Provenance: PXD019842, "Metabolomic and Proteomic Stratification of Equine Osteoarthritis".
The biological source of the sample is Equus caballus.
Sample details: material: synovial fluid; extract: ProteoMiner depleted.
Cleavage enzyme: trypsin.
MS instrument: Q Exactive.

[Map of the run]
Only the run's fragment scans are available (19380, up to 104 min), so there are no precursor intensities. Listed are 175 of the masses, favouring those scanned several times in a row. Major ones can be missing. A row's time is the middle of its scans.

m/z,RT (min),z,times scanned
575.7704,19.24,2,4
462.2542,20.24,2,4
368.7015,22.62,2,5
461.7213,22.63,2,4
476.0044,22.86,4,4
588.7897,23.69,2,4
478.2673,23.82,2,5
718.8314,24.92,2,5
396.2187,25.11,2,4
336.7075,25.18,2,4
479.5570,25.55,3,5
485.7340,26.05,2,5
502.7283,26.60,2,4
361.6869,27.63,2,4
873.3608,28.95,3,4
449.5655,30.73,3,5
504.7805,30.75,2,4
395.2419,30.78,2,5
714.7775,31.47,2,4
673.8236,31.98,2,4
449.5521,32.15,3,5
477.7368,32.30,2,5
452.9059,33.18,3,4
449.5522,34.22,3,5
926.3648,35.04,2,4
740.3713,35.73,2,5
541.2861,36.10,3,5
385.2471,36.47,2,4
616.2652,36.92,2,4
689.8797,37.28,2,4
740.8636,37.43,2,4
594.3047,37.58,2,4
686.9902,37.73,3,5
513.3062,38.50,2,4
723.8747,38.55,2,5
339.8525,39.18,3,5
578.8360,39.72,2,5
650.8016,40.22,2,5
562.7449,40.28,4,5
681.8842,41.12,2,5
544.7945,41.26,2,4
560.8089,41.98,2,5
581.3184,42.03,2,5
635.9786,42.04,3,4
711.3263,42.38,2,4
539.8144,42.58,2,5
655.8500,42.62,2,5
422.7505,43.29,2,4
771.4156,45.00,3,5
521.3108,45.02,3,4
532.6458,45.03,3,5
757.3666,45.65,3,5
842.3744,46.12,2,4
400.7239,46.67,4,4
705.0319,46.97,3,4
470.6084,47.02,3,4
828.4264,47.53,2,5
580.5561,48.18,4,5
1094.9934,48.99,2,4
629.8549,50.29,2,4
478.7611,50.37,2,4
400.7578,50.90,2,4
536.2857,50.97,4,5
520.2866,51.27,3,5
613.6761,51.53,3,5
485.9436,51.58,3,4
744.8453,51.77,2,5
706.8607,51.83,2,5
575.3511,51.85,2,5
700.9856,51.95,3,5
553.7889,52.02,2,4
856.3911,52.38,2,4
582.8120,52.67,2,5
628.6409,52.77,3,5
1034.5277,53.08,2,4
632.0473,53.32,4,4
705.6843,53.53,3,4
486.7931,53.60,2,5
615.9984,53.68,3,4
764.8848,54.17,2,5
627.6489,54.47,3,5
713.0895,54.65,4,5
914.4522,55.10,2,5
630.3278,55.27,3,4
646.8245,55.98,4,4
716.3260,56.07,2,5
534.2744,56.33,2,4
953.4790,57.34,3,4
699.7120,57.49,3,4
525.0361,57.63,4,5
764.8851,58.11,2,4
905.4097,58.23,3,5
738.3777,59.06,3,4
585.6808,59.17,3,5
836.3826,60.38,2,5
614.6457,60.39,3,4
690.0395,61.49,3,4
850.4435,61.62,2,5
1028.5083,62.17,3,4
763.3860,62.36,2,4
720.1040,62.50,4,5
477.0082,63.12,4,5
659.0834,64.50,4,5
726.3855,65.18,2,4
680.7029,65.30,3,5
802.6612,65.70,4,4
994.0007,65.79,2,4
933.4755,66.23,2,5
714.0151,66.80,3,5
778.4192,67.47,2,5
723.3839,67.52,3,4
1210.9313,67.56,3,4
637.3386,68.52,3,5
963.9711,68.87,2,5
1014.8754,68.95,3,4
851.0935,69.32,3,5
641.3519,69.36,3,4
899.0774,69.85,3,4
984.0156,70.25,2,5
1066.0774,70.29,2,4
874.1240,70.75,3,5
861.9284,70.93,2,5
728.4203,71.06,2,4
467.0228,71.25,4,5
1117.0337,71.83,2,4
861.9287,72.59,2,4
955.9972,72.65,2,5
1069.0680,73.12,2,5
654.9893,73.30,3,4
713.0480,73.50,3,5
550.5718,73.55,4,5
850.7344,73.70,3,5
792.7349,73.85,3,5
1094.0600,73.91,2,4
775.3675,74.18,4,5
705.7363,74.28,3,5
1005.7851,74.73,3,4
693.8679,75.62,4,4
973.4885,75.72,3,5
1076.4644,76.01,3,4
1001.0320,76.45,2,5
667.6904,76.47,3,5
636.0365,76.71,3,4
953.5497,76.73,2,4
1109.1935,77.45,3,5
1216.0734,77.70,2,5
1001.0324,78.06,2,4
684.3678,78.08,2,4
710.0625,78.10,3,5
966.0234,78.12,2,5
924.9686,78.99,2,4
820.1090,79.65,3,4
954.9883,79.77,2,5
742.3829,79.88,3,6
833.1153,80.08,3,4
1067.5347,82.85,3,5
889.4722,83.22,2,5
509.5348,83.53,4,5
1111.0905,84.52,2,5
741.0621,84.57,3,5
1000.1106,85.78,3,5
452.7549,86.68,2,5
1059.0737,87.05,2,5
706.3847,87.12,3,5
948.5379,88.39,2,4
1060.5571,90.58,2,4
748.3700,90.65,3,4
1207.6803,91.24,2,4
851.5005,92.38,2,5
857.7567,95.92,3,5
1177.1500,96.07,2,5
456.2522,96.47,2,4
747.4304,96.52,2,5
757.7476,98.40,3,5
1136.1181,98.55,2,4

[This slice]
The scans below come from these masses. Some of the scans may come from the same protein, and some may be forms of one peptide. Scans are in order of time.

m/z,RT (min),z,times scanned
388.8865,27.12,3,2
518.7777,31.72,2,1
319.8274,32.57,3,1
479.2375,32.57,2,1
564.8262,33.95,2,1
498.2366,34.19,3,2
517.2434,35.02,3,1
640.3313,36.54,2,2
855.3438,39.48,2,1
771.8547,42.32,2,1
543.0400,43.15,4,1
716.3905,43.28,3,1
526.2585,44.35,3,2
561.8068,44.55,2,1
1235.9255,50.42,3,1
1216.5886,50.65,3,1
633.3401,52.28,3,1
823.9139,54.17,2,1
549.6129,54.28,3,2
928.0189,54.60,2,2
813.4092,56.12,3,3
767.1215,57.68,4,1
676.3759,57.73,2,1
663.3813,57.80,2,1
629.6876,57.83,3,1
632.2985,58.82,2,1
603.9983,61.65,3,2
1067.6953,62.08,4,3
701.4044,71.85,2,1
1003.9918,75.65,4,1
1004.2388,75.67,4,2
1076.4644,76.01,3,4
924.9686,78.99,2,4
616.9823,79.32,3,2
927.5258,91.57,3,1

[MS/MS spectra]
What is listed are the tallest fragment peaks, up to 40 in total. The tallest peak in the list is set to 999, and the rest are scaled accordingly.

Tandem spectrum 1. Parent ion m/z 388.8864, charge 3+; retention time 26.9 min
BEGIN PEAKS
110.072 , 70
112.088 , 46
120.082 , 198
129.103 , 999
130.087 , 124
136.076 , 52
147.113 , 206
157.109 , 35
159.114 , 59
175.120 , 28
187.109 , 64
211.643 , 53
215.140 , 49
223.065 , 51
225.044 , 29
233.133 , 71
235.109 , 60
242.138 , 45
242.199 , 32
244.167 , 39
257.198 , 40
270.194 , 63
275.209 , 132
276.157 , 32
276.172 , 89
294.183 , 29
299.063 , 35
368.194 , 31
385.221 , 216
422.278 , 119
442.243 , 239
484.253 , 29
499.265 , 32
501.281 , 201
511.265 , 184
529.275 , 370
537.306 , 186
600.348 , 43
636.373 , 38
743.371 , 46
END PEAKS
Assignments: y1 +K = 147.11, y2 +K = 275.21, y3 +F = 422.28, y3^2 = 211.64, y4 +D = 537.31, y5 +V = 636.37, b2 +RL = 270.19, b3 +D = 385.22, b4 +G = 442.24, b5 +S = 529.28, b7 +VD = 743.37, y1-H2O = 129.10, y1-NH3 = 130.09, y2-H2O = 257.20, b3-NH3 = 368.19, b5-H2O = 511.27, a2 = 242.20, a5 = 501.28, internal SV-CO = 159.11, internal SV = 187.11, internal FK = 276.17, Imm-R-NH3 = 112.09, Imm-F = 120.08
Best match: RLDGSVDFKK
Estimated confidence: 99%
Could also be: -

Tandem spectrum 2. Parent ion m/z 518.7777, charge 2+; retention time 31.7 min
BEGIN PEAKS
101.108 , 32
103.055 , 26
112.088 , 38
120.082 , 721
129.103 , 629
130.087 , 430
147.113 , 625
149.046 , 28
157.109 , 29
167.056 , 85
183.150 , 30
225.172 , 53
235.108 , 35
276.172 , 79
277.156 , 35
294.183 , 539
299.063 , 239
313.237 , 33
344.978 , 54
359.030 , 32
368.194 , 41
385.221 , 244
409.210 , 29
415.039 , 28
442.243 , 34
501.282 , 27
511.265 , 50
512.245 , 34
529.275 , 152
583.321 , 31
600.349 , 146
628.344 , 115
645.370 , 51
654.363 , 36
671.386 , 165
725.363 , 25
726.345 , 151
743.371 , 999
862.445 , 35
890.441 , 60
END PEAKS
Relative to scan 1, this peptide measures about 128.10 Da lighter. Recurring here: that scan's b3, b4, b5, b7 and y1. Shifted by that mass: that scan's y3 to 294.18 (y2 here), y4 to 409.21 (y3 here).
Assignments: y1 +K = 147.11, y2 +F = 294.18, y3 +D = 409.21, b3 +RLD = 385.22, b4 +G = 442.24, b5 +S = 529.28, b6 +V = 628.34, b7 +D = 743.37, b8 +F = 890.44, y1-H2O = 129.10, y1-NH3 = 130.09, y2-H2O = 276.17, y2-NH3 = 277.16, b3-NH3 = 368.19, b5-H2O = 511.27, b5-NH3 = 512.25, b7-H2O = 725.36, b7-NH3 = 726.35, a5 = 501.28, a6 = 600.35, a8 = 862.45, Imm-K = 101.11, Imm-R-NH3 = 112.09, Imm-F = 120.08
Best match: RLDGSVDFK
Estimated confidence: 99%
Could also be: -

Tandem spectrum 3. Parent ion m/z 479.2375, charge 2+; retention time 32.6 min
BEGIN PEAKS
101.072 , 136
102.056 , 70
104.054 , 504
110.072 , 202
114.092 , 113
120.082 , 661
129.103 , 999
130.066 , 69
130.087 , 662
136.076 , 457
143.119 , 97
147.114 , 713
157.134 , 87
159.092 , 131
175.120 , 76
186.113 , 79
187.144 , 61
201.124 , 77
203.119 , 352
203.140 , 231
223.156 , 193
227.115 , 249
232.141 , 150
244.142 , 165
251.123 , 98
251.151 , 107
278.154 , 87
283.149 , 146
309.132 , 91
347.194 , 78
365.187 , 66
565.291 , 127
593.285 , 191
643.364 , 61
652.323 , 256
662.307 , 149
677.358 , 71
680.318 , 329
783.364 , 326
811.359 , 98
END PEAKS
Assignments: y1 +K = 147.11, y2 +M = 278.15, y3 +S = 365.19, b2 +SR = 244.14, b4 +WY = 593.29, b5 +S = 680.32, b6 +M = 811.36, y1-H2O = 129.10, y1-NH3 = 130.09, b2-NH3 = 227.12, b5-H2O = 662.31, a4 = 565.29, a5 = 652.32, a6 = 783.36, Imm-M = 104.05, Imm-Y = 136.08, Imm-W = 159.09
Best match: SRWYSMK
Estimated confidence: 95%
Could also be: -

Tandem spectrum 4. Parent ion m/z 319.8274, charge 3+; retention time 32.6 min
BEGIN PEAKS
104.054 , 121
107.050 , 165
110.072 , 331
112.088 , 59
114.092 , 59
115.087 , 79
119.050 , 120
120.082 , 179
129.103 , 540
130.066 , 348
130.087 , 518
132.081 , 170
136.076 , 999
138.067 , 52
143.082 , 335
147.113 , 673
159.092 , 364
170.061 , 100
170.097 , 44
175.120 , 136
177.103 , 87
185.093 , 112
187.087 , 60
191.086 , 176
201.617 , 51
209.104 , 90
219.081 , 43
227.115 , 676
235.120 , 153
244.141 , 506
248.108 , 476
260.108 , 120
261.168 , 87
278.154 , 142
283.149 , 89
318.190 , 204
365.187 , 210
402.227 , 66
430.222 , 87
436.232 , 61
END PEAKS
Same neutral mass as scan 3, in a different charge state and at about the same time. Shared peaks include that scan's b2, y1, y2 and y3.
Assignments: y1 +K = 147.11, y2 +M = 278.15, y3 +S = 365.19, b2 +SR = 244.14, b3 +W = 430.22, y1-H2O = 129.10, y1-NH3 = 130.09, b2-NH3 = 227.12, a3 = 402.23, internal SM-CO = 191.09, internal SM = 219.08, Imm-M = 104.05, Imm-R-NH3 = 112.09, Imm-Y = 136.08, Imm-W = 159.09
Best match: SRWYSMK
Estimated confidence: 98%
Could also be: -

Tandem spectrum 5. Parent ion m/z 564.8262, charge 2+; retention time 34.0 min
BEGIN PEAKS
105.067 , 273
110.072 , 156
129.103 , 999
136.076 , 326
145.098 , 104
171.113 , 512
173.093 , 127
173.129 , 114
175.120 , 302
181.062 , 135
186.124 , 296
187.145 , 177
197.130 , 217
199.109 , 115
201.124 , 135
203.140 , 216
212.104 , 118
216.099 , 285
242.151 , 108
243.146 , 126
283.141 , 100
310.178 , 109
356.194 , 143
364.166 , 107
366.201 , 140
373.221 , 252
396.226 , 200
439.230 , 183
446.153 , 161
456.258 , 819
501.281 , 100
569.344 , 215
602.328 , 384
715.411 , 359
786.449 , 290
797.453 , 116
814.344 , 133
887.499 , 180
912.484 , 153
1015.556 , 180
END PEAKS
Assignments: y1 +R = 175.12, y3 +PT = 373.22, y4 +Q = 501.28, y5 +T = 602.33, y6 +L = 715.41, y7 +A = 786.45, y8 +T = 887.50, y10 +GA = 1015.56, b2 +LG = 171.11, b3 +A = 242.15, y3-NH3 = 356.19, b5-H2O = 396.23
Best match: LGATALTQPTR
Estimated confidence: 99%
Could also be: -

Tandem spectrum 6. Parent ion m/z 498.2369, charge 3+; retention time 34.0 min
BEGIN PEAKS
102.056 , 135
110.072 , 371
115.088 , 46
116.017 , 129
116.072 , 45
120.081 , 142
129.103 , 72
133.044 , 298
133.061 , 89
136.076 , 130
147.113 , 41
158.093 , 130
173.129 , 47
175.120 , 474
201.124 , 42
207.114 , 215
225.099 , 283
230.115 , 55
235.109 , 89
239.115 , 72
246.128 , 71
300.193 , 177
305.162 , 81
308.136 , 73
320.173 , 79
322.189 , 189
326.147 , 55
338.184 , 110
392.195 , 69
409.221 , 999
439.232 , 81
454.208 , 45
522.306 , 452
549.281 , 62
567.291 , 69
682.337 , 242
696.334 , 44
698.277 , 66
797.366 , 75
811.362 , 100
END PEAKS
Assignments: y1 +R = 175.12, y2 +F = 322.19, y3 +S = 409.22, y4 +L = 522.31, y5 +C[+57.0215] = 682.34, y6 +D = 797.37, b2 +IS = 201.12, b3 +H = 338.18, b4 +T = 439.23, b5 +Q = 567.29, b6 +E = 696.33, b7 +D = 811.36, y1-NH3 = 158.09, y2-NH3 = 305.16, y3-NH3 = 392.20, b3-H2O = 320.17, b5-H2O = 549.28, a2 = 173.13, internal SF-CO = 207.11, internal SH = 225.10, internal TQ = 230.12, internal SF = 235.11, internal HT = 239.12, internal SHT-H2O = 308.14, internal SHT = 326.15, internal SHTQ = 454.21, Imm-E = 102.06, Imm-H = 110.07, Imm-F = 120.08, Imm-C(cam) = 133.04
Best match: ISHTQEDC[+57.0215]LSFR
Estimated confidence: 99%
Could also be: -

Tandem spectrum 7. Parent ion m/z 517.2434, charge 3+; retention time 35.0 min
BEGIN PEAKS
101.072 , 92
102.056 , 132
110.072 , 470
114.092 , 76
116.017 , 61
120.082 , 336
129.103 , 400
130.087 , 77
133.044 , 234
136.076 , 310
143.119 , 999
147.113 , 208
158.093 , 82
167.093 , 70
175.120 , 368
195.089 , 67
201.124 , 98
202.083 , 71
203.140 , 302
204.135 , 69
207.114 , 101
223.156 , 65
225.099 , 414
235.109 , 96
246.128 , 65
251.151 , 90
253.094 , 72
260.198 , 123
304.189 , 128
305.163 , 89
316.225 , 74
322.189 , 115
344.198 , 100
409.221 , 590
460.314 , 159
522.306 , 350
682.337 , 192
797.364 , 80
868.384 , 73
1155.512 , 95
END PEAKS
Relative to scan 6, this peptide measures about 57.02 Da heavier. Recurring here: scan 6's b2, y1, y2, y3, y4, y5 and y6. Moved by the same mass: scan 6's b7 to 868.38.
Assignments: y1 +R = 175.12, y2 +F = 322.19, y3 +S = 409.22, y4 +L = 522.31, y5 +C[+57.0215] = 682.34, y6 +D = 797.36, y9 +TQE = 1155.51, b2 +IS = 201.12, b7 = 868.38, y1-NH3 = 158.09, y2-NH3 = 305.16, Imm-Q = 101.07, Imm-E = 102.06, Imm-H = 110.07, Imm-F = 120.08, Imm-C(cam) = 133.04
Best match: ISH[+57.0215]TQEDC[+57.0215]LSFR
Estimated confidence: 60%
Could also be: [+57.0215]-ISHTQEDC[+57.0215]LSFR [20%]
Localization is not certain.

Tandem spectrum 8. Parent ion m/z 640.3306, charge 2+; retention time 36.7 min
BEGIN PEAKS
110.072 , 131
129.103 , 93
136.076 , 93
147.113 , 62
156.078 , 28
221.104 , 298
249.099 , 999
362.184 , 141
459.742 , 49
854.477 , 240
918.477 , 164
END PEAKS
Assignments: y1 +K = 147.11, y8 = 918.48, y8^2 = 459.74, b2 +[-17.0265]-QH = 249.10, b3 +L = 362.18, y1-H2O = 129.10, y8-CH4SO = 854.48, a2 = 221.10, Imm-H = 110.07
Best match: [-17.0265]-QHLPGQQM[+15.9949]TLK
Estimated confidence: 85%
Could also be: -

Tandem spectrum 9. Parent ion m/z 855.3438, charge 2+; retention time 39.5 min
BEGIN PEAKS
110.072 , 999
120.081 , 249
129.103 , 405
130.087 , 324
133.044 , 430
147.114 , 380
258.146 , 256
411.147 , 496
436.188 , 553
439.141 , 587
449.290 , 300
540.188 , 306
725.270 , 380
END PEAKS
Assignments: y1 +K = 147.11, y3 +C[+57.0215]E = 436.19, b4 = 439.14, b5 +T = 540.19, b7 +GQ = 725.27, y1-H2O = 129.10, y1-NH3 = 130.09, y2-H2O = 258.15, a4 = 411.15, Imm-H = 110.07, Imm-F = 120.08, Imm-C(cam) = 133.04
Best match: C[+39.9949]GTHTGQFEC[+57.0215]IC[+57.0215]EK
Estimated confidence: 35%
Could also be: -

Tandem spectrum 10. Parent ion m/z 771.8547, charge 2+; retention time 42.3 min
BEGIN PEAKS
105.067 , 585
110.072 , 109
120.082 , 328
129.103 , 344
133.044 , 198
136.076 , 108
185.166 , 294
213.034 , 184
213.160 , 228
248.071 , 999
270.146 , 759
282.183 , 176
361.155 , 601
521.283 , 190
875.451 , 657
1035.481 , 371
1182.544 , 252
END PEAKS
Assignments: y8 = 875.45, y9 +C[+57.0215] = 1035.48, y10 +F = 1182.54, b2 +SC[+57.0215] = 248.07, b3 +L = 361.16, y1-H2O = 129.10, Imm-F = 120.08, Imm-C(cam) = 133.04
Best match: SC[+57.0215]LFC[+57.0215]PENTSTVK
Estimated confidence: 90%
Could also be: -

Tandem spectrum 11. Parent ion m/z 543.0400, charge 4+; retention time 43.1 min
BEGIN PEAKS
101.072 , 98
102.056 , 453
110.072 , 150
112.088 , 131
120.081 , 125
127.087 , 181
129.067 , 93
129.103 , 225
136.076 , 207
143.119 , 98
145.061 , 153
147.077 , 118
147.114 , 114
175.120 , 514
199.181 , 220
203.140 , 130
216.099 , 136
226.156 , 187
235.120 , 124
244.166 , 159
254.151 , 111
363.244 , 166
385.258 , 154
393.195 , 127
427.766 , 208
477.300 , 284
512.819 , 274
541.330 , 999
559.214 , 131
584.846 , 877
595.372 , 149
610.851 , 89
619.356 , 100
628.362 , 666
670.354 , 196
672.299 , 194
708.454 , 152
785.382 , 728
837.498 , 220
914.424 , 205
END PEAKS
Assignments: y1 +R = 175.12, y3 +PL = 385.26, y6^2 +LAR = 363.24, y7^2 +E = 427.77, y8^2 +V = 477.30, y9^2 +A = 512.82, y10^2 +G = 541.33, y11^2 +S = 584.85, y12^2 +S = 628.36, b6 = 670.35, b7 +D = 785.38, b7^2 = 393.20, b8 +E = 914.42, y5-NH3 = 595.37, y6-NH3 = 708.45, y7-NH3 = 837.50, y12-H2O^2 = 619.36, a2 = 199.18, internal GA-CO = 101.07, internal GA = 129.07, internal SG = 145.06, internal SGA = 216.10, Imm-E = 102.06, Imm-R-NH3 = 112.09
Best match: LLRDGDDESSGAVELARPLR
Estimated confidence: 99%
Could also be: -

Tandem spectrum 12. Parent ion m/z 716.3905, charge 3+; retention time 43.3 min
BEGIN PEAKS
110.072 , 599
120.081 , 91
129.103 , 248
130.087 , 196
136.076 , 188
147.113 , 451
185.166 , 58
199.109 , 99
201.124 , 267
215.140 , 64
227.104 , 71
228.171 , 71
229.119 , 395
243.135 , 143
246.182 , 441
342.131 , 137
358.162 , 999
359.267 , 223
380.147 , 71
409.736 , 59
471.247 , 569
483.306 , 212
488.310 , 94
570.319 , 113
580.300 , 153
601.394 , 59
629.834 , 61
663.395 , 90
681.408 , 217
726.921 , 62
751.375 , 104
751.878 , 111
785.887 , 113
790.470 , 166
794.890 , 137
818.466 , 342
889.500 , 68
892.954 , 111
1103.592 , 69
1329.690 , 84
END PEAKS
Assignments: y1 +K = 147.11, y2 +V = 246.18, y9 = 889.50, y11 +DV = 1103.59, y13 +PE = 1329.69, b5 = 483.31, b7 +PT = 681.41, b8 +H = 818.47, b8^2 = 409.74, b11^2 +PED = 580.30, b12^2 +V = 629.83, b15^2 +GDA = 751.38, b16^2 +S = 794.89, y1-H2O = 129.10, y1-NH3 = 130.09, y2-H2O = 228.17, y4-NH3^2 = 215.14, b7-H2O = 663.40, b16-H2O^2 = 785.89, b18-H2O^2 = 892.95, a8 = 790.47, internal PT = 199.11, internal SL = 201.12, internal PE = 227.10, internal PED = 342.13, Imm-H = 110.07, b15^2 13C = 751.88
Best match: GRVAVPTHPEDVGDASLTVVK
Estimated confidence: 99%
Could also be: -

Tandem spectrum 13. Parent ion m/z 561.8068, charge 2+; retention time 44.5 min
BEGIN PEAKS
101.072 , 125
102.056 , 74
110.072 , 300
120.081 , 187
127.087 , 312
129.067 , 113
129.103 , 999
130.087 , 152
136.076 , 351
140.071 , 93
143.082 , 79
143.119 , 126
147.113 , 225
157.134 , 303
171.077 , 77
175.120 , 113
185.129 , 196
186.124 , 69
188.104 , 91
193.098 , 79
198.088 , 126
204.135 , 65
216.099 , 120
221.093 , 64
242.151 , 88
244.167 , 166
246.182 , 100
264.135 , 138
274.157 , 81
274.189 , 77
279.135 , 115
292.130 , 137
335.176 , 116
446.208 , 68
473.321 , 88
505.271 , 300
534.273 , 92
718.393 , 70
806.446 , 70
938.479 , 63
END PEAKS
Assignments: y1 +K = 147.11, y2 +G = 204.14, y3 +M = 335.18, y5 +AQ = 534.27, y7 +AL = 718.39, y9 +GY = 938.48, b2 +IA = 185.13, b3 +G = 242.15, y1-H2O = 129.10, y1-NH3 = 130.09, y2-H2O = 186.12, y4-NH3 = 446.21, a2 = 157.13, internal AGY = 292.13, Imm-Q = 101.07, Imm-Y = 136.08
Best match: IAGYALAQMGK
Estimated confidence: 99%
Could also be: -

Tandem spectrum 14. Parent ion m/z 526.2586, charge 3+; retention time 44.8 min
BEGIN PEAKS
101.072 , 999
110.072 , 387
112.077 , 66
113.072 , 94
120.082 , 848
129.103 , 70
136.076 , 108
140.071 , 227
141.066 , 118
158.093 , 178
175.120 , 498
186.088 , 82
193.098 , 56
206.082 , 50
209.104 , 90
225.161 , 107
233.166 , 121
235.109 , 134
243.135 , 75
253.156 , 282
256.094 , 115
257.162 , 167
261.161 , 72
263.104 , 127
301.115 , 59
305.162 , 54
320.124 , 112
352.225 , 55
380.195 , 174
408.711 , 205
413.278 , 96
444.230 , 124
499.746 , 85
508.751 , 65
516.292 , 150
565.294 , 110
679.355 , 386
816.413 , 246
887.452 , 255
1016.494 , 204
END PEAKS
Assignments: y1 +R = 175.12, y4 +NNL = 516.29, y5 +Y = 679.36, y6 +H = 816.41, y6^2 = 408.71, y7 +A = 887.45, y7^2 = 444.23, y8 +E = 1016.49, y8^2 = 508.75, y9^2 +L = 565.29, b2 +[+57.0215]-AG = 186.09, b3 +D = 301.12, y8-H2O^2 = 499.75, a1 = 101.07, a2 = 158.09, internal AH = 209.10, internal FL-CO = 233.17, internal DF-CO = 235.11, internal LE = 243.14, internal FL = 261.16, internal DF = 263.10, internal GDF = 320.12, Imm-H = 110.07, Imm-F = 120.08, Imm-Y = 136.08
Best match: [+57.0215]-AGDFLEAHYNNLR
Estimated confidence: 70%
Could also be: -

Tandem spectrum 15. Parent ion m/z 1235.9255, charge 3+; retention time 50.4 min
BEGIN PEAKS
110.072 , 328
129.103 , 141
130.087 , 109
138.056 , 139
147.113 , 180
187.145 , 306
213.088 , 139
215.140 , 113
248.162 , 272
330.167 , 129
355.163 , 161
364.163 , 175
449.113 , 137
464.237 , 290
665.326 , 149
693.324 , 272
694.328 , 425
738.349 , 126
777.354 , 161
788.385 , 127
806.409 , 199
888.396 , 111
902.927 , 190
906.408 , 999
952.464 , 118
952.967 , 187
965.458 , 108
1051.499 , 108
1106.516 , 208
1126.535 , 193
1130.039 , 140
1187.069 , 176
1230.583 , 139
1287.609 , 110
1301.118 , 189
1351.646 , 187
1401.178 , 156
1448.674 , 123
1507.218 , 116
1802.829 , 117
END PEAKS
Assignments: y1 +K = 147.11, y2 +T = 248.16, y4 +SE = 464.24, y6 +TE = 694.33, y8 +PD = 906.41, y13 = 1448.67, y17 = 1802.83, y28^2 = 1507.22, b2 +TL = 215.14, b3 +D = 330.17, b6 +PEH = 693.32, b7 +L = 806.41, b10 +GQN[+0.9840] = 1106.52, b16^2 = 902.93, b17^2 +V = 952.46, y1-H2O = 129.10, y1-NH3 = 130.09, y8-H2O = 888.40, a2 = 187.15, a6 = 665.33, internal DP = 213.09, internal PAAD = 355.16, internal PEH = 364.16, Imm-H = 110.07, b17^2 13C = 952.97
Best match: TLDPEHLGQN[+0.9840]GVQREEVPAADLSDQVPDTESETK
Estimated confidence: 85%
Could also be: -

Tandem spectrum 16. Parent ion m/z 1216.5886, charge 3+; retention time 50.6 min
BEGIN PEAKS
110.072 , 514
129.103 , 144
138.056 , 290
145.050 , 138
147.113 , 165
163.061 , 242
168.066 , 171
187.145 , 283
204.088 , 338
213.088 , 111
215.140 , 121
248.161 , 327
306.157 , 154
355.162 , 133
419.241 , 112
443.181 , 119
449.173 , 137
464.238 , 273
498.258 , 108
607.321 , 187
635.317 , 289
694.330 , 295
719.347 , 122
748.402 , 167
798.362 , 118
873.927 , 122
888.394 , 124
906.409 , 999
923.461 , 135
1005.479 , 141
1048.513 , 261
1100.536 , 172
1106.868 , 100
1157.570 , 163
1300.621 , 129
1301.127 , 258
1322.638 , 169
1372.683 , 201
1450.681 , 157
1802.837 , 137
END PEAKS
Assignments: y1 +K = 147.11, y2 +T = 248.16, y4 +SE = 464.24, y6 +TE = 694.33, y8 +PD = 906.41, y9 +V = 1005.48, y17 = 1802.84, y24^2 = 1300.62, y27^2 +GQN[+0.9840] = 1450.68, y31^3 = 1106.87, b2 +TL = 215.14, b5 +DPA = 498.26, b6 +H = 635.32, b7 +L = 748.40, b10 +GQN[+0.9840] = 1048.51, b16^2 = 873.93, b17^2 +V = 923.46, b21^2 = 1100.54, y1-H2O = 129.10, y8-H2O = 888.39, a2 = 187.15, a6 = 607.32, internal DP = 213.09, internal PAH = 306.16, internal PAAD = 355.16, internal PAHL = 419.24, internal PDTE = 443.18, Imm-H = 110.07, y24^2 13C = 1301.13
Best match: TLDPAHLGQN[+0.9840]GVQREEVPAADLSDQVPDTESETK
Estimated confidence: 90%
Could also be: -

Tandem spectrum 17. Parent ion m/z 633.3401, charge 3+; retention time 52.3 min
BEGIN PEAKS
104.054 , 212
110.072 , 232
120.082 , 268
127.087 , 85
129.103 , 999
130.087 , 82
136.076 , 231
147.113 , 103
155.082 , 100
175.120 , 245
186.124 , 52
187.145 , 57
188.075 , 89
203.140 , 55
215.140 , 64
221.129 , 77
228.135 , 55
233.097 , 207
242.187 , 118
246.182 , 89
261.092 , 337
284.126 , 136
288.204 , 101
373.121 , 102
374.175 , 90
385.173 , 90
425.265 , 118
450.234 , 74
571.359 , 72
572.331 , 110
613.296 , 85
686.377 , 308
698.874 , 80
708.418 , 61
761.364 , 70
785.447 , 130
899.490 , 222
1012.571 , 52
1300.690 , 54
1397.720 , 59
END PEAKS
Assignments: y1 +R = 175.12, y2 +L = 288.20, y3 +H = 425.27, y4 +F = 572.33, y5 +N = 686.38, y6 +V = 785.45, y7 +N = 899.49, y8 +L = 1012.57, y12^2 = 698.87, b2 +ME = 261.09, b3 +L = 374.18, a2 = 233.10, internal PG-CO = 127.09, internal PG = 155.08, internal TL-CO = 187.15, internal TL = 215.14, internal LN = 228.14, internal LK = 242.19, internal PGE = 284.13, internal PGET = 385.17, Imm-M = 104.05, Imm-H = 110.07, Imm-F = 120.08
Best match: MELKPGETLNVNFHLR
Estimated confidence: 99%
Could also be: -

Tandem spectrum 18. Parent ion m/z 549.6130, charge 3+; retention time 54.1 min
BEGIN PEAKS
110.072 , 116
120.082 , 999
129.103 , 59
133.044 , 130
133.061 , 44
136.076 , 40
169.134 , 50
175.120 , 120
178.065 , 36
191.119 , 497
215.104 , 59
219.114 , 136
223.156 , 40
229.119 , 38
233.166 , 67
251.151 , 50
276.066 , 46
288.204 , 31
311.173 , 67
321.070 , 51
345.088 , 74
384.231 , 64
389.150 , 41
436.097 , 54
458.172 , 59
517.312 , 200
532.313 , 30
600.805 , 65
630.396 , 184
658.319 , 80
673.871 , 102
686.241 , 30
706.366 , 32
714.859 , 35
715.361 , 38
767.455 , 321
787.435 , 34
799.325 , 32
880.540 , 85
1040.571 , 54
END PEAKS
Assignments: y1 +R = 175.12, y2 +L = 288.20, y4 +TQ = 517.31, y5 +I = 630.40, y6 +H = 767.46, y6^2 = 384.23, y7 +I = 880.54, y8 +C[+57.0215] = 1040.57, y9^2 +C[+57.0215] = 600.81, y10^2 +D = 658.32, y11^2 +L = 714.86, b2 +AF = 219.11, a2 = 191.12, internal IH-CO = 223.16, internal LD = 229.12, internal IH = 251.15, internal DC[+57.0215] = 276.07, internal C[+57.0215]C[+57.0215] = 321.07, internal LDC[+57.0215] = 389.15, internal DC[+57.0215]C[+57.0215] = 436.10, Imm-H = 110.07, Imm-F = 120.08, Imm-C(cam) = 133.04, y11^2 13C = 715.36
Best match: AFLDC[+57.0215]C[+57.0215]IHITQLR
Estimated confidence: 99%
Could also be: -

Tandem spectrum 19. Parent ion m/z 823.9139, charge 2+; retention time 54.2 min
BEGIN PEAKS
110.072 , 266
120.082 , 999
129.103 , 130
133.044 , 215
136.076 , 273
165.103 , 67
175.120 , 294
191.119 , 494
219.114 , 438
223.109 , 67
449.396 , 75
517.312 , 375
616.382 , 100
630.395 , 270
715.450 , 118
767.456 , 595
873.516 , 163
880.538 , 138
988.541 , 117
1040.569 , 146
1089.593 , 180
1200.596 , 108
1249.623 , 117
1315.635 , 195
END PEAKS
The same neutral mass as scan 18, at another charge and at about the same time. Recurring here: that scan's b2, y1, y4, y5, y6, y7 and y8.
Assignments: y1 +R = 175.12, y4 +TQL = 517.31, y5 +I = 630.40, y6 +H = 767.46, y7 +I = 880.54, y8 +C[+57.0215] = 1040.57, y9 +C[+57.0215] = 1200.60, y10 +D = 1315.64, b2 +AF = 219.11, a2 = 191.12, Imm-H = 110.07, Imm-F = 120.08, Imm-C(cam) = 133.04
Best match: AFLDC[+57.0215]C[+57.0215]IHITQLR
Estimated confidence: 99%
Could also be: -

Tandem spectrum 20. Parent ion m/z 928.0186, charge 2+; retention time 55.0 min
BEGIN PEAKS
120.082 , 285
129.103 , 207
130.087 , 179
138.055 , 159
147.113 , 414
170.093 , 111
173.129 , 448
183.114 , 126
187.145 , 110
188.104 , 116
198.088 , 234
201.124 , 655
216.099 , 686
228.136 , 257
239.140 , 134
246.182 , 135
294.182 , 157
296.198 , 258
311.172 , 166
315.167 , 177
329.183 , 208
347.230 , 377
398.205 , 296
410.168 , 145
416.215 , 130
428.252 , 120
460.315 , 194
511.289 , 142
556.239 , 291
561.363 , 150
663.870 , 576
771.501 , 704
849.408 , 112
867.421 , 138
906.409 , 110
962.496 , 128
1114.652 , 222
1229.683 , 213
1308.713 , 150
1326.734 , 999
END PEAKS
Assignments: y1 +K = 147.11, y2 +V = 246.18, y3 +T = 347.23, y4 +I = 460.32, y5 +T = 561.36, y7 +PL = 771.50, y10 +SQQ = 1114.65, y11 +N[+0.9840] = 1229.68, y12 +P = 1326.73, y12^2 = 663.87, b2 +LS = 201.12, b4 +IN = 428.25, y1-H2O = 129.10, y1-NH3 = 130.09, y12-H2O = 1308.71, b2-H2O = 183.11, b3-H2O = 296.20, b5-H2O = 511.29, a2 = 173.13, internal NT-CO = 188.10, internal NT-H2O = 198.09, internal NT = 216.10, internal IN = 228.14, internal INT-H2O = 311.17, internal SIN = 315.17, internal INT = 329.18, internal SINT = 416.22, internal PN[+0.9840]SQQ = 556.24
Best match: LSINTPN[+0.9840]SQQPLTITVK
Estimated confidence: 98%
Could also be: -

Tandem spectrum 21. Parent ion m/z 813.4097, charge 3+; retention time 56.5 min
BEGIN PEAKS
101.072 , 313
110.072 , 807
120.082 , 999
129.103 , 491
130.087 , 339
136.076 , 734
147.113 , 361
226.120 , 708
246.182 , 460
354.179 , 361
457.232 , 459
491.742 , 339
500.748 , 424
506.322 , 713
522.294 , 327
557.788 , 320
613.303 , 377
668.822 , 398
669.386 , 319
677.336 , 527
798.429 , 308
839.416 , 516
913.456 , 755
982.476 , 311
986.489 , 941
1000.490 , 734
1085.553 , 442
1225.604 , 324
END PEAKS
Assignments: y1 +K = 147.11, y2 +V = 246.18, y4 +FE = 522.29, y7 +STE = 839.42, y8 +F = 986.49, y9 +V = 1085.55, b4 = 506.32, b5 +Y = 669.39, b6 +E = 798.43, b7 +D = 913.46, b7^2 = 457.23, b8 +S = 1000.49, b8^2 = 500.75, b10 +PQ = 1225.60, b10^2 = 613.30, b11^2 +Q = 677.34, y1-H2O = 129.10, y1-NH3 = 130.09, b8-H2O = 982.48, b8-H2O^2 = 491.74, b11-NH3^2 = 668.82, internal PQ = 226.12, internal PQQ = 354.18, Imm-Q = 101.07, Imm-H = 110.07, Imm-F = 120.08, Imm-Y = 136.08
Best match: IRVHYEDSPQQVFSTEFEVK
Estimated confidence: 99%
Could also be: -

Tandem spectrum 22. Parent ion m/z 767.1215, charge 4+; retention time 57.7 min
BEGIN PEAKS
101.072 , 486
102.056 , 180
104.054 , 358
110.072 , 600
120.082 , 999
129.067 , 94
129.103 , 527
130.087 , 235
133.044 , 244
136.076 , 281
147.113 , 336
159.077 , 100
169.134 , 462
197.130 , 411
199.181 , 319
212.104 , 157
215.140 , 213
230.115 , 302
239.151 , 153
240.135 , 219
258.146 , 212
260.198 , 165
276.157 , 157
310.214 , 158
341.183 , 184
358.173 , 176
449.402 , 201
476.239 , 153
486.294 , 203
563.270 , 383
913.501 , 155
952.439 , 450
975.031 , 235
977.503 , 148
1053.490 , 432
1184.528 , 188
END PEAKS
Assignments: y1 +K = 147.11, y2 +E = 276.16, y4 +AE = 476.24, y5 +S = 563.27, y9 = 952.44, y10 +T = 1053.49, y11 +M = 1184.53, y1-H2O = 129.10, y1-NH3 = 130.09, y2-H2O = 258.15, b2-H2O = 239.15, b2-NH3 = 240.14, a1 = 101.07, internal TG = 159.08, internal PV-CO = 169.13, internal PV = 197.13, internal TQ-H2O = 212.10, internal IT = 215.14, internal TQ = 230.12, internal PVI = 310.21, internal KPD = 341.18, internal TQQ = 358.17, Imm-E = 102.06, Imm-M = 104.05, Imm-F = 120.08
Best match: QKPDGVFQEDAPVITQQMTGGFQSAEEK
Estimated confidence: 90%
Could also be: -

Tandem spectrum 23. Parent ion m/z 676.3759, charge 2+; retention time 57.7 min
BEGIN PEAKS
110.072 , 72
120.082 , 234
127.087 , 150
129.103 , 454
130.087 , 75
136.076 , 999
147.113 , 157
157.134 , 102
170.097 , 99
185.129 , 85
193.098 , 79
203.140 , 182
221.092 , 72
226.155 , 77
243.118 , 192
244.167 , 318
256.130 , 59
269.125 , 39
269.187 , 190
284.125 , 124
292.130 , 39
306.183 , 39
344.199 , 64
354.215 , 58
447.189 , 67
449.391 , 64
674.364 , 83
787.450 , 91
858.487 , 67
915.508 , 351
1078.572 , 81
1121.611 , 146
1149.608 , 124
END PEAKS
Assignments: y2 +LA = 203.14, b6 = 674.36, b7 +I = 787.45, b8 +A = 858.49, b9 +G = 915.51, b10 +Y = 1078.57, b11 +A = 1149.61, y2-H2O = 185.13, a11 = 1121.61, internal AGY = 292.13, Imm-Y = 136.08
Best match: RPYSVAIAGYALA
Estimated confidence: 99%
Could also be: -

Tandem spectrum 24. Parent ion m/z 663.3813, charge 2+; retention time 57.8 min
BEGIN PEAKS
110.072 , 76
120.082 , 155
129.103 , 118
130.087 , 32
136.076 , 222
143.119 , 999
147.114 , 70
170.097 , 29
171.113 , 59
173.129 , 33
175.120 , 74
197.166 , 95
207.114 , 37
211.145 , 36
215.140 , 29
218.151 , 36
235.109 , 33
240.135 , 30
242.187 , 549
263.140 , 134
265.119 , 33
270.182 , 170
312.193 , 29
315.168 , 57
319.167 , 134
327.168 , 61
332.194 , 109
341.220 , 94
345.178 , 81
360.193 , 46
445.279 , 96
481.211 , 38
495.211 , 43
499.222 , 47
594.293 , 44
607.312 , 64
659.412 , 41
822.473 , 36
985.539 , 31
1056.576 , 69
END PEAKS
Assignments: y1 +K = 147.11, y2 +A = 218.15, y3 +N = 332.19, y4 +I = 445.28, y6 +TL = 659.41, y7 +Y = 822.47, y8 +Y = 985.54, y9 +A = 1056.58, b1 +[+57.0215]-L = 171.11, b2 +V = 270.18, b3 +A = 341.22, y1-H2O = 129.10, y1-NH3 = 130.09, y3-NH3 = 315.17, a1 = 143.12, a2 = 242.19, internal AY-CO = 207.11, internal TL = 215.14, internal AY = 235.11, internal YT = 265.12, internal AYYT = 499.22, Imm-Y = 136.08
Best match: [+57.0215]-LVAYYTLINAK
Estimated confidence: 90%
Could also be: -

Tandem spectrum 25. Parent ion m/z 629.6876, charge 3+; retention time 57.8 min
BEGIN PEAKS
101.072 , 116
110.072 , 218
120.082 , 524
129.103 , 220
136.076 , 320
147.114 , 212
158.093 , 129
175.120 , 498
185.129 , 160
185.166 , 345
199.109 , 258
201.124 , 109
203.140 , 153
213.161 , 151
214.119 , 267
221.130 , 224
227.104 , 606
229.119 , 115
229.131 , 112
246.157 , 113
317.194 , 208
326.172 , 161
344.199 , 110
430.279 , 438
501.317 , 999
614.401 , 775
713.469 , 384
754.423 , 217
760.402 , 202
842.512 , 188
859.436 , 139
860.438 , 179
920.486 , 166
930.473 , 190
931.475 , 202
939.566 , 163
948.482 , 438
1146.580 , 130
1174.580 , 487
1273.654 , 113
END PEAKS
Assignments: y1 +R = 175.12, y2 +A = 246.16, y3 +A = 317.19, y4 +L = 430.28, y5 +A = 501.32, y6 +L = 614.40, y7 +V = 713.47, y8 +E = 842.51, y9 +P = 939.57, b2 +VL = 213.16, b6 = 760.40, b8 +TS = 948.48, b10 +PE = 1174.58, b11 +V = 1273.65, y1-NH3 = 158.09, y2-NH3 = 229.13, b8-H2O = 930.47, a2 = 185.17, a8 = 920.49, a10 = 1146.58, internal LA = 185.13, internal PE-CO = 199.11, internal EV-CO = 201.12, internal PE = 227.10, internal EV = 229.12, internal PEV = 326.17, Imm-F = 120.08, b8-H2O 13C = 931.48
Best match: VLFREDTSPEVLALAAR
Estimated confidence: 99%
Could also be: -

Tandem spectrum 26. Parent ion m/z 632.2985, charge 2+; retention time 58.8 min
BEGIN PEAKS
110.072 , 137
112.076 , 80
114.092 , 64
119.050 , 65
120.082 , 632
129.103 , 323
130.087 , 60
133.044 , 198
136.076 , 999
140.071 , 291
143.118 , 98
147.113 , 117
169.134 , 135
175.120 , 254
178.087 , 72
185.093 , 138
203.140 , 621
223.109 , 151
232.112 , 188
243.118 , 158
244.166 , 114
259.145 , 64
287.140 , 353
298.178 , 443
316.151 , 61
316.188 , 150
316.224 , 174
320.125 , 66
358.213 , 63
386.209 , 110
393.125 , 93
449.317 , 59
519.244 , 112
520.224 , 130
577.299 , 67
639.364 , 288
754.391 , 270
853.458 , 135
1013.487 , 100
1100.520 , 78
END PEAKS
Assignments: y1 +R = 175.12, y5 = 639.36, y6 +D = 754.39, y7 +V = 853.46, y8 +C[+57.0215] = 1013.49, y9 +S = 1100.52, b3-H2O = 393.13, a2 = 223.11, internal DGF = 320.13, Imm-F = 120.08, Imm-C(cam) = 133.04, Imm-Y = 136.08
Best match: YSC[+57.0215]VDGFFLR
Estimated confidence: 99%
Could also be: -

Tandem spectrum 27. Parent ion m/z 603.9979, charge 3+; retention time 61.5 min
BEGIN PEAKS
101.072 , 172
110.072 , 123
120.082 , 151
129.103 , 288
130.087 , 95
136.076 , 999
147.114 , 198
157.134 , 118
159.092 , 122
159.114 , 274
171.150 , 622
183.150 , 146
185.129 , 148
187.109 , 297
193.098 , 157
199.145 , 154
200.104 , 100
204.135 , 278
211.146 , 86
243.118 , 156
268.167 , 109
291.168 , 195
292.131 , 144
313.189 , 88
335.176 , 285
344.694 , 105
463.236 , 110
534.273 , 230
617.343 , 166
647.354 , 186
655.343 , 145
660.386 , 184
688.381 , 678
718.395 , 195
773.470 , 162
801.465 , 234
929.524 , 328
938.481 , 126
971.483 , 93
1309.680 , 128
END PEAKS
Relative to scan 13, this peptide measures about 687.37 Da heavier. Shared peaks include that scan's y1, y2, y3, y5, y7 and y9. Moved by the same mass: scan 13's b3 to 929.52 (b9 here).
Assignments: y1 +K = 147.11, y2 +G = 204.14, y3 +M = 335.18, y4 +Q = 463.24, y5 +A = 534.27, y6 +L = 647.35, y7 +A = 718.40, y9 +GY = 938.48, b5 = 617.34, b6 +A = 688.38, b6^2 = 344.69, b7 +I = 801.47, b9 +AG = 929.52, y1-H2O = 129.10, y1-NH3 = 130.09, y2-NH3 = 187.11, a6 = 660.39, a7 = 773.47, internal AI-CO = 157.13, internal AI = 185.13, internal AQ = 200.10, internal AGY = 292.13, internal LAQ = 313.19, Imm-Q = 101.07, Imm-Y = 136.08
Best match: RPYTVAIAGYALAQMGK
Estimated confidence: 99%
Could also be: -

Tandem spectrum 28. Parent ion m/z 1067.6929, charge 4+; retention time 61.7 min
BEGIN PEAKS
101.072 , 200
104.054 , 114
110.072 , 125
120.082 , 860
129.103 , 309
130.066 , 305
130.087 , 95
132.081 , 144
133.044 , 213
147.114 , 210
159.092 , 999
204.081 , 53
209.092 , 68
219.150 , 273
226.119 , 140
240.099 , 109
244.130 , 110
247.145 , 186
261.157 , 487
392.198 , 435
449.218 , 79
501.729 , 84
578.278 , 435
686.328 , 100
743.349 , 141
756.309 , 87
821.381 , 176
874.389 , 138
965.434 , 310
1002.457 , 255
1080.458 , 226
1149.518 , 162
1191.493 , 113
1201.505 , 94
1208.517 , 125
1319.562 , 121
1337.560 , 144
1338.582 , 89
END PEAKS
Assignments: y1 +K = 147.11, y2 +N = 261.16, y3 +M = 392.20, y4 +W = 578.28, y6 +GW = 821.38, y8 +GS = 965.43, y9 +D = 1080.46, y10 +Q = 1208.52, y11 +E = 1337.56, b2 +VF = 247.15, b6 = 686.33, b7 +G = 743.35, b8 +M = 874.39, b9 +Q = 1002.46, b9^2 = 501.73, b10 +F = 1149.52, y1-H2O = 129.10, y1-NH3 = 130.09, y2-NH3 = 244.13, y10-NH3 = 1191.49, a2 = 219.15, Imm-Q = 101.07, Imm-M = 104.05, Imm-H = 110.07, Imm-F = 120.08, Imm-C(cam) = 133.04, Imm-W = 159.09
Best match: VFTSHNGMQFSTWDNDNDRFEGNC[+57.0215]AEQDGSGWWMNK
Estimated confidence: 90%
Could also be: -

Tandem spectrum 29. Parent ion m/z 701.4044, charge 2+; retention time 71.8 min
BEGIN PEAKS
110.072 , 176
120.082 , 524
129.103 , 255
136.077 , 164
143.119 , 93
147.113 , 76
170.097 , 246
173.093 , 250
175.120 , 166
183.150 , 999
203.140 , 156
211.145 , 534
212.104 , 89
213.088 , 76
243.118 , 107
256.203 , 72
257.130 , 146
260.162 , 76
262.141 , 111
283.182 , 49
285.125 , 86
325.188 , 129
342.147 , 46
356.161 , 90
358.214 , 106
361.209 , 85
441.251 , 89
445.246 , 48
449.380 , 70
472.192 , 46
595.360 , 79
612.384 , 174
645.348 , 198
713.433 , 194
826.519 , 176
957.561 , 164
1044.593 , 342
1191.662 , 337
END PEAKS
Assignments: y1 +R = 175.12, y5 = 612.38, y6 +T = 713.43, y7 +I = 826.52, y8 +M = 957.56, y9 +S = 1044.59, y10 +F = 1191.66, b2 +PL = 211.15, b3 +F = 358.21, b4 +S = 445.25, y5-NH3 = 595.36, a2 = 183.15, internal PN = 212.10, internal PNI = 325.19, Imm-F = 120.08
Best match: PLFSMITPNILR
Estimated confidence: 99%
Could also be: -

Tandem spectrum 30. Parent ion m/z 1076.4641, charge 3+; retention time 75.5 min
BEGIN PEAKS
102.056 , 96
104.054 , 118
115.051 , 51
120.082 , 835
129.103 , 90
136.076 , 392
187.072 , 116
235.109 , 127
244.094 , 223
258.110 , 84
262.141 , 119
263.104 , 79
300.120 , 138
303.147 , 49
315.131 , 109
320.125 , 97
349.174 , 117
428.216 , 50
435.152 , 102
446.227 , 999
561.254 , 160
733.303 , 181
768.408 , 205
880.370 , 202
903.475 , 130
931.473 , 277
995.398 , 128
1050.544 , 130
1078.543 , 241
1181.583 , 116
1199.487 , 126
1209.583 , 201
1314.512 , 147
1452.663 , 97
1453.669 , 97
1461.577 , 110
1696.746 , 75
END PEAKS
Assignments: y2 +DK = 262.14, y3 +S = 349.17, y4 +P = 446.23, y5 +D = 561.25, y7 +GD = 733.30, y8 +F = 880.37, y9 +D = 995.40, y11 +GF = 1199.49, y12 +D = 1314.51, y13 +F = 1461.58, b6 = 768.41, b7 +Y = 931.47, b8 +F = 1078.54, b9 +M = 1209.58, b12 +GGE = 1452.66, y1-H2O = 129.10, y4-H2O = 428.22, b2-NH3 = 303.15, a7 = 903.48, a8 = 1050.54, a9 = 1181.58, internal GG = 115.05, internal GE = 187.07, internal YA = 235.11, internal GGE = 244.09, internal GEA = 258.11, internal FD = 263.10, internal DPS = 300.12, internal GGEA = 315.13, internal FDG = 320.13, internal DGFD = 435.15, Imm-E = 102.06, Imm-M = 104.05, Imm-F = 120.08, Imm-Y = 136.08, b12 13C = 1453.67
Best match: YRLTYAYFMGGEAGDAFDGFDFGDDPSDK
Estimated confidence: 99%
Could also be: -

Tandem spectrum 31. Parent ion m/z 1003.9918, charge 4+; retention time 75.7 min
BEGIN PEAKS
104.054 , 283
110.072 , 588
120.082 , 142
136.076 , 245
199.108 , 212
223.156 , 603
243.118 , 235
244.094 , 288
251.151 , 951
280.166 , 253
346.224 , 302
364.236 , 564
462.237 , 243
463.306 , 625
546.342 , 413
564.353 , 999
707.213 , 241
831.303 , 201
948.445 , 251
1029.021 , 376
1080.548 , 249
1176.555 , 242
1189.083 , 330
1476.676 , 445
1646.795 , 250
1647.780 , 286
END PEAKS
Assignments: y3 +WEK = 462.24, y7 = 948.45, y9 +LD = 1176.56, y11 +HY = 1476.68, y13 +AV = 1646.80, y17^2 = 1029.02, b2 +HL = 251.15, b3 +I = 364.24, b4 +V = 463.31, b5 +T = 564.35, b3-H2O = 346.22, b5-H2O = 546.34, a2 = 223.16, internal TP = 199.11, internal DQ = 244.09, Imm-M = 104.05, Imm-H = 110.07, Imm-Y = 136.08
Best match: HLIVTPSGC[+57.0215]GEQNMISMTPTVIAVHYLDQTEQWEK
Estimated confidence: 90%
Could also be: -

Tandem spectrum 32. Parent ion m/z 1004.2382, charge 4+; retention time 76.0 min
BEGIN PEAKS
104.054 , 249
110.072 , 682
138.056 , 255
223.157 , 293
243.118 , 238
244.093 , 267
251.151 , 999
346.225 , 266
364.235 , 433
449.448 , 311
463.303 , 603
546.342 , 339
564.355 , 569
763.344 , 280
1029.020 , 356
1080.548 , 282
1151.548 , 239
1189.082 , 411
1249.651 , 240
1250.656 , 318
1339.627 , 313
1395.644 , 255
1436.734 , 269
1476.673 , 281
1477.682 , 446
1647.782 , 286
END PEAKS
Compared with scan 31, this peptide measures about 0.99 Da heavier. The peaks in common include scan 31's b2, b3, b4, b5, y11 and y17^2.
Assignments: y10 = 1339.63, y11 +H = 1476.67, y17^2 = 1029.02, b2 +HL = 251.15, b3 +I = 364.24, b4 +V = 463.30, b5 +T = 564.36, b11 = 1151.55, b14^2 +QN[+0.9840]M = 763.34, b3-H2O = 346.23, b5-H2O = 546.34, a2 = 223.16, internal QN[+0.9840] = 244.09, Imm-M = 104.05, Imm-H = 110.07, y11 13C = 1477.68
Best match: HLIVTPSGC[+57.0215]GEQN[+0.9840]MISMTPTVIAVHYLDQTEQWEK
Estimated confidence: 60%
Could also be: HLIVTPSGC[+57.0215]GEQ[+0.9840]NMISMTPTVIAVHYLDQTEQWEK [25%]
Localization is not certain.

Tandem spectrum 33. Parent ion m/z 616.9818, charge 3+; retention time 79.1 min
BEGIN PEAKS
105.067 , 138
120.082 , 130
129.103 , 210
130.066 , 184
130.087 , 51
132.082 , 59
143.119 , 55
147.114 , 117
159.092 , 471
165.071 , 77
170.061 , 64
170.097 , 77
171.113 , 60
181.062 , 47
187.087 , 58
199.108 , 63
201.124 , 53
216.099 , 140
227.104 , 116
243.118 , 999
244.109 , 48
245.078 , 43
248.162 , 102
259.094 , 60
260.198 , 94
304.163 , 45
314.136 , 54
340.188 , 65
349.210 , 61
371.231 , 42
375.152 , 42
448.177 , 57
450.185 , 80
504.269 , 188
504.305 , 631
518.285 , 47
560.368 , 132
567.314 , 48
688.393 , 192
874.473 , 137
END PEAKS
Assignments: y1 +K = 147.11, y2 +L = 260.20, y4 +EE = 518.29, y6 +GI = 688.39, y7 +W = 874.47, b2 +SQ = 216.10, y1-H2O = 129.10, y1-NH3 = 130.09, y3-H2O = 371.23, internal PES = 314.14, Imm-F = 120.08, Imm-W = 159.09
Best match: SQFPESWLWGIEELK
Estimated confidence: 90%
Could also be: -

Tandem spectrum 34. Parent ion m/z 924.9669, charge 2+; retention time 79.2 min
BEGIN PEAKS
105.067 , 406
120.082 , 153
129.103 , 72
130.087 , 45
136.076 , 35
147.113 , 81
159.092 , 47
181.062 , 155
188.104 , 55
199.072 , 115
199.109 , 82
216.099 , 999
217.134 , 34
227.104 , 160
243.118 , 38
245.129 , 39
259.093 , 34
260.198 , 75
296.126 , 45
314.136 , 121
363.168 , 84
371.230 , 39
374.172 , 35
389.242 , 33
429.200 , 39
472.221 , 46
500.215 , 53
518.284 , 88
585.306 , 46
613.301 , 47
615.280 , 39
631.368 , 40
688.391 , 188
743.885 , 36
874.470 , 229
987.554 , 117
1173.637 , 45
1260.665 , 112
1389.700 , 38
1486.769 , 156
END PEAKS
The same neutral mass as scan 33, at another charge and at about the same time. Shared peaks include that scan's b2, y1, y2, y4, y6 and y7.
Assignments: y1 +K = 147.11, y2 +L = 260.20, y3 +E = 389.24, y4 +E = 518.28, y5 +I = 631.37, y6 +G = 688.39, y7 +W = 874.47, y8 +L = 987.55, y9 +W = 1173.64, y10 +S = 1260.67, y11 +E = 1389.70, y12 +P = 1486.77, y12^2 = 743.89, b2 +SQ = 216.10, b3 +F = 363.17, y1-H2O = 129.10, y1-NH3 = 130.09, y3-H2O = 371.23, b2-NH3 = 199.07, a2 = 188.10, internal PE-CO = 199.11, internal FP-CO = 217.13, internal PE = 227.10, internal FP = 245.13, internal EE = 259.09, internal PES-H2O = 296.13, internal PES = 314.14, internal FPE = 374.17, internal GIEE = 429.20, internal PESW = 500.22, internal PESWL = 613.30, Imm-F = 120.08, Imm-W = 159.09
Best match: SQFPESWLWGIEELK
Estimated confidence: 99%
Could also be: -

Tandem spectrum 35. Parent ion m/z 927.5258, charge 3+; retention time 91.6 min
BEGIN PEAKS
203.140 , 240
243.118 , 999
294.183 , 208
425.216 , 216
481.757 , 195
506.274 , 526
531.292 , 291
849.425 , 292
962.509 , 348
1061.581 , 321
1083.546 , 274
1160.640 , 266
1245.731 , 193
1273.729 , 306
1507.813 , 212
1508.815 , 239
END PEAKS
Assignments: y4 = 506.27, y9 = 1083.55, y13 = 1507.81, b8 = 849.43, b8^2 = 425.22, b9 +L = 962.51, b9^2 = 481.76, b10 +V = 1061.58, b10^2 = 531.29, b11 +V = 1160.64, b12 +L = 1273.73, a12 = 1245.73, y13 13C = 1508.82
Best match: [-17.0265]-QVREPGQALVVLPLTITTDFIPSFR
Estimated confidence: 90%
Could also be: -

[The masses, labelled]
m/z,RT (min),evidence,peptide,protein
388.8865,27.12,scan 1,RLDGSVDFKK,FGG
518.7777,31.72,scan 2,RLDGSVDFK,FGG
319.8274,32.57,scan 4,SRWYSMK,FGG
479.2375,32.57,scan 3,SRWYSMK,FGG
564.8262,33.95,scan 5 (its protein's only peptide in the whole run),LGATALTQPTR,COL16A1 (rests on one peptide)
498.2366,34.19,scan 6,ISHTQEDC[+57.0215]LSFR,Complement C3 (A0A9L0RG95)
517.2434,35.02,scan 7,ISH[+57.0215]TQEDC[+57.0215]LSFR (site uncertain),Complement C3 (A0A9L0RG95)
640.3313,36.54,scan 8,[-17.0265]-QHLPGQQM[+15.9949]TLK,Complement C3 (A0A9L0RG95)
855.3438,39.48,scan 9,C[+39.9949]GTHTGQFEC[+57.0215]IC[+57.0215]EK (only a guess),"SVEP1, if the peptide is right"
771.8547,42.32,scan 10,SC[+57.0215]LFC[+57.0215]PENTSTVK,SVEP1
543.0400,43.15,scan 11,LLRDGDDESSGAVELARPLR,NID2
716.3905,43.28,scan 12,GRVAVPTHPEDVGDASLTVVK,VCAN
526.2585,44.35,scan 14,[+57.0215]-AGDFLEAHYNNLR (uncertain),"Complement C3 (A0A9L0RG95), if the peptide is right"
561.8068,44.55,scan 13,IAGYALAQMGK,Complement C3 (A0A9L0RG95)
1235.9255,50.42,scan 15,TLDPEHLGQN[+0.9840]GVQREEVPAADLSDQVPDTESETK,Complement C3 (A0A9L0RG95)
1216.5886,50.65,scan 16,TLDPAHLGQN[+0.9840]GVQREEVPAADLSDQVPDTESETK,a variant or close relative of Complement C3 (A0A9L0RG95)
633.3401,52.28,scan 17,MELKPGETLNVNFHLR,a variant or close relative of Complement C3 (A0A9L0RG95)
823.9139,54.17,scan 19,AFLDC[+57.0215]C[+57.0215]IHITQLR,a variant or close relative of Complement C3 (A0A9L0RG95)
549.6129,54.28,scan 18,AFLDC[+57.0215]C[+57.0215]IHITQLR,a variant or close relative of Complement C3 (A0A9L0RG95)
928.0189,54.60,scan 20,LSINTPN[+0.9840]SQQPLTITVK,Complement C3 (A0A9L0RG95)
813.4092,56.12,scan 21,IRVHYEDSPQQVFSTEFEVK,a variant or close relative of Complement C3 (A0A9L0RG95)
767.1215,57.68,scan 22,QKPDGVFQEDAPVITQQMTGGFQSAEEK,a variant or close relative of Complement C3 (A0A9L0RG95)
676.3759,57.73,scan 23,RPYSVAIAGYALA,Complement C3 (A0A9L0RG95)
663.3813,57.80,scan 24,[+57.0215]-LVAYYTLINAK,Complement C3 (A0A9L0RG95)
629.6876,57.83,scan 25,VLFREDTSPEVLALAAR,NID2
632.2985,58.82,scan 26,YSC[+57.0215]VDGFFLR,SVEP1
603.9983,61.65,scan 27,RPYTVAIAGYALAQMGK,a variant or close relative of Complement C3 (A0A9L0RG95)
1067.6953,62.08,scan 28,VFTSHNGMQFSTWDNDNDRFEGNC[+57.0215]AEQDGSGWWMNK,FGG
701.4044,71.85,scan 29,PLFSMITPNILR,Complement C3 (A0A9L0RG95)
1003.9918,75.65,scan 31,HLIVTPSGC[+57.0215]GEQNMISMTPTVIAVHYLDQTEQWEK,Complement C3 (A0A9L0RG95)
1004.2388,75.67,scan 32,HLIVTPSGC[+57.0215]GEQN[+0.9840]MISMTPTVIAVHYLDQTEQWEK (site uncertain),Complement C3 (A0A9L0RG95)
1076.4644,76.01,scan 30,YRLTYAYFMGGEAGDAFDGFDFGDDPSDK,FGG
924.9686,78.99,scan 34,SQFPESWLWGIEELK,a variant or close relative of Complement C3 (A0A9L0RG95)
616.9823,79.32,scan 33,SQFPESWLWGIEELK,a variant or close relative of Complement C3 (A0A9L0RG95)
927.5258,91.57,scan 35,[-17.0265]-QVREPGQALVVLPLTITTDFIPSFR,Complement C3 (A0A9L0RG95)

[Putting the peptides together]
- Scans 1, 2, 3, 4, 28 and 30: 5 peptides of Fibrinogen gamma chain (FGG, F6W2Y1). These scans cover residues 230-239, 307-371 and 407-413 of its 444 residues.
- Scans 6, 7, 8, 13, 15, 16, 17, 18, 19, 20, 21, 22, 23, 24, 27, 29, 31, 32, 33, 34 and 35: 17 peptides of Complement C3 (C3, A0A9L0RG95) or of its close relatives. Scan 14 may belong here too.
- Scans 10 and 26: 2 peptides of Sushi, von Willebrand factor type A, EGF and pentraxin domain-containing protein 1 (SVEP1, F6Z058). These scans cover residues 1084-1096 and 2405-2414 of its 3602 residues. Scan 9 may belong here too.
- Scans 11 and 25: 2 peptides of Nidogen 2 (NID2, F6VYL1). These scans cover residues 44-63 and 119-135 of its 1388 residues.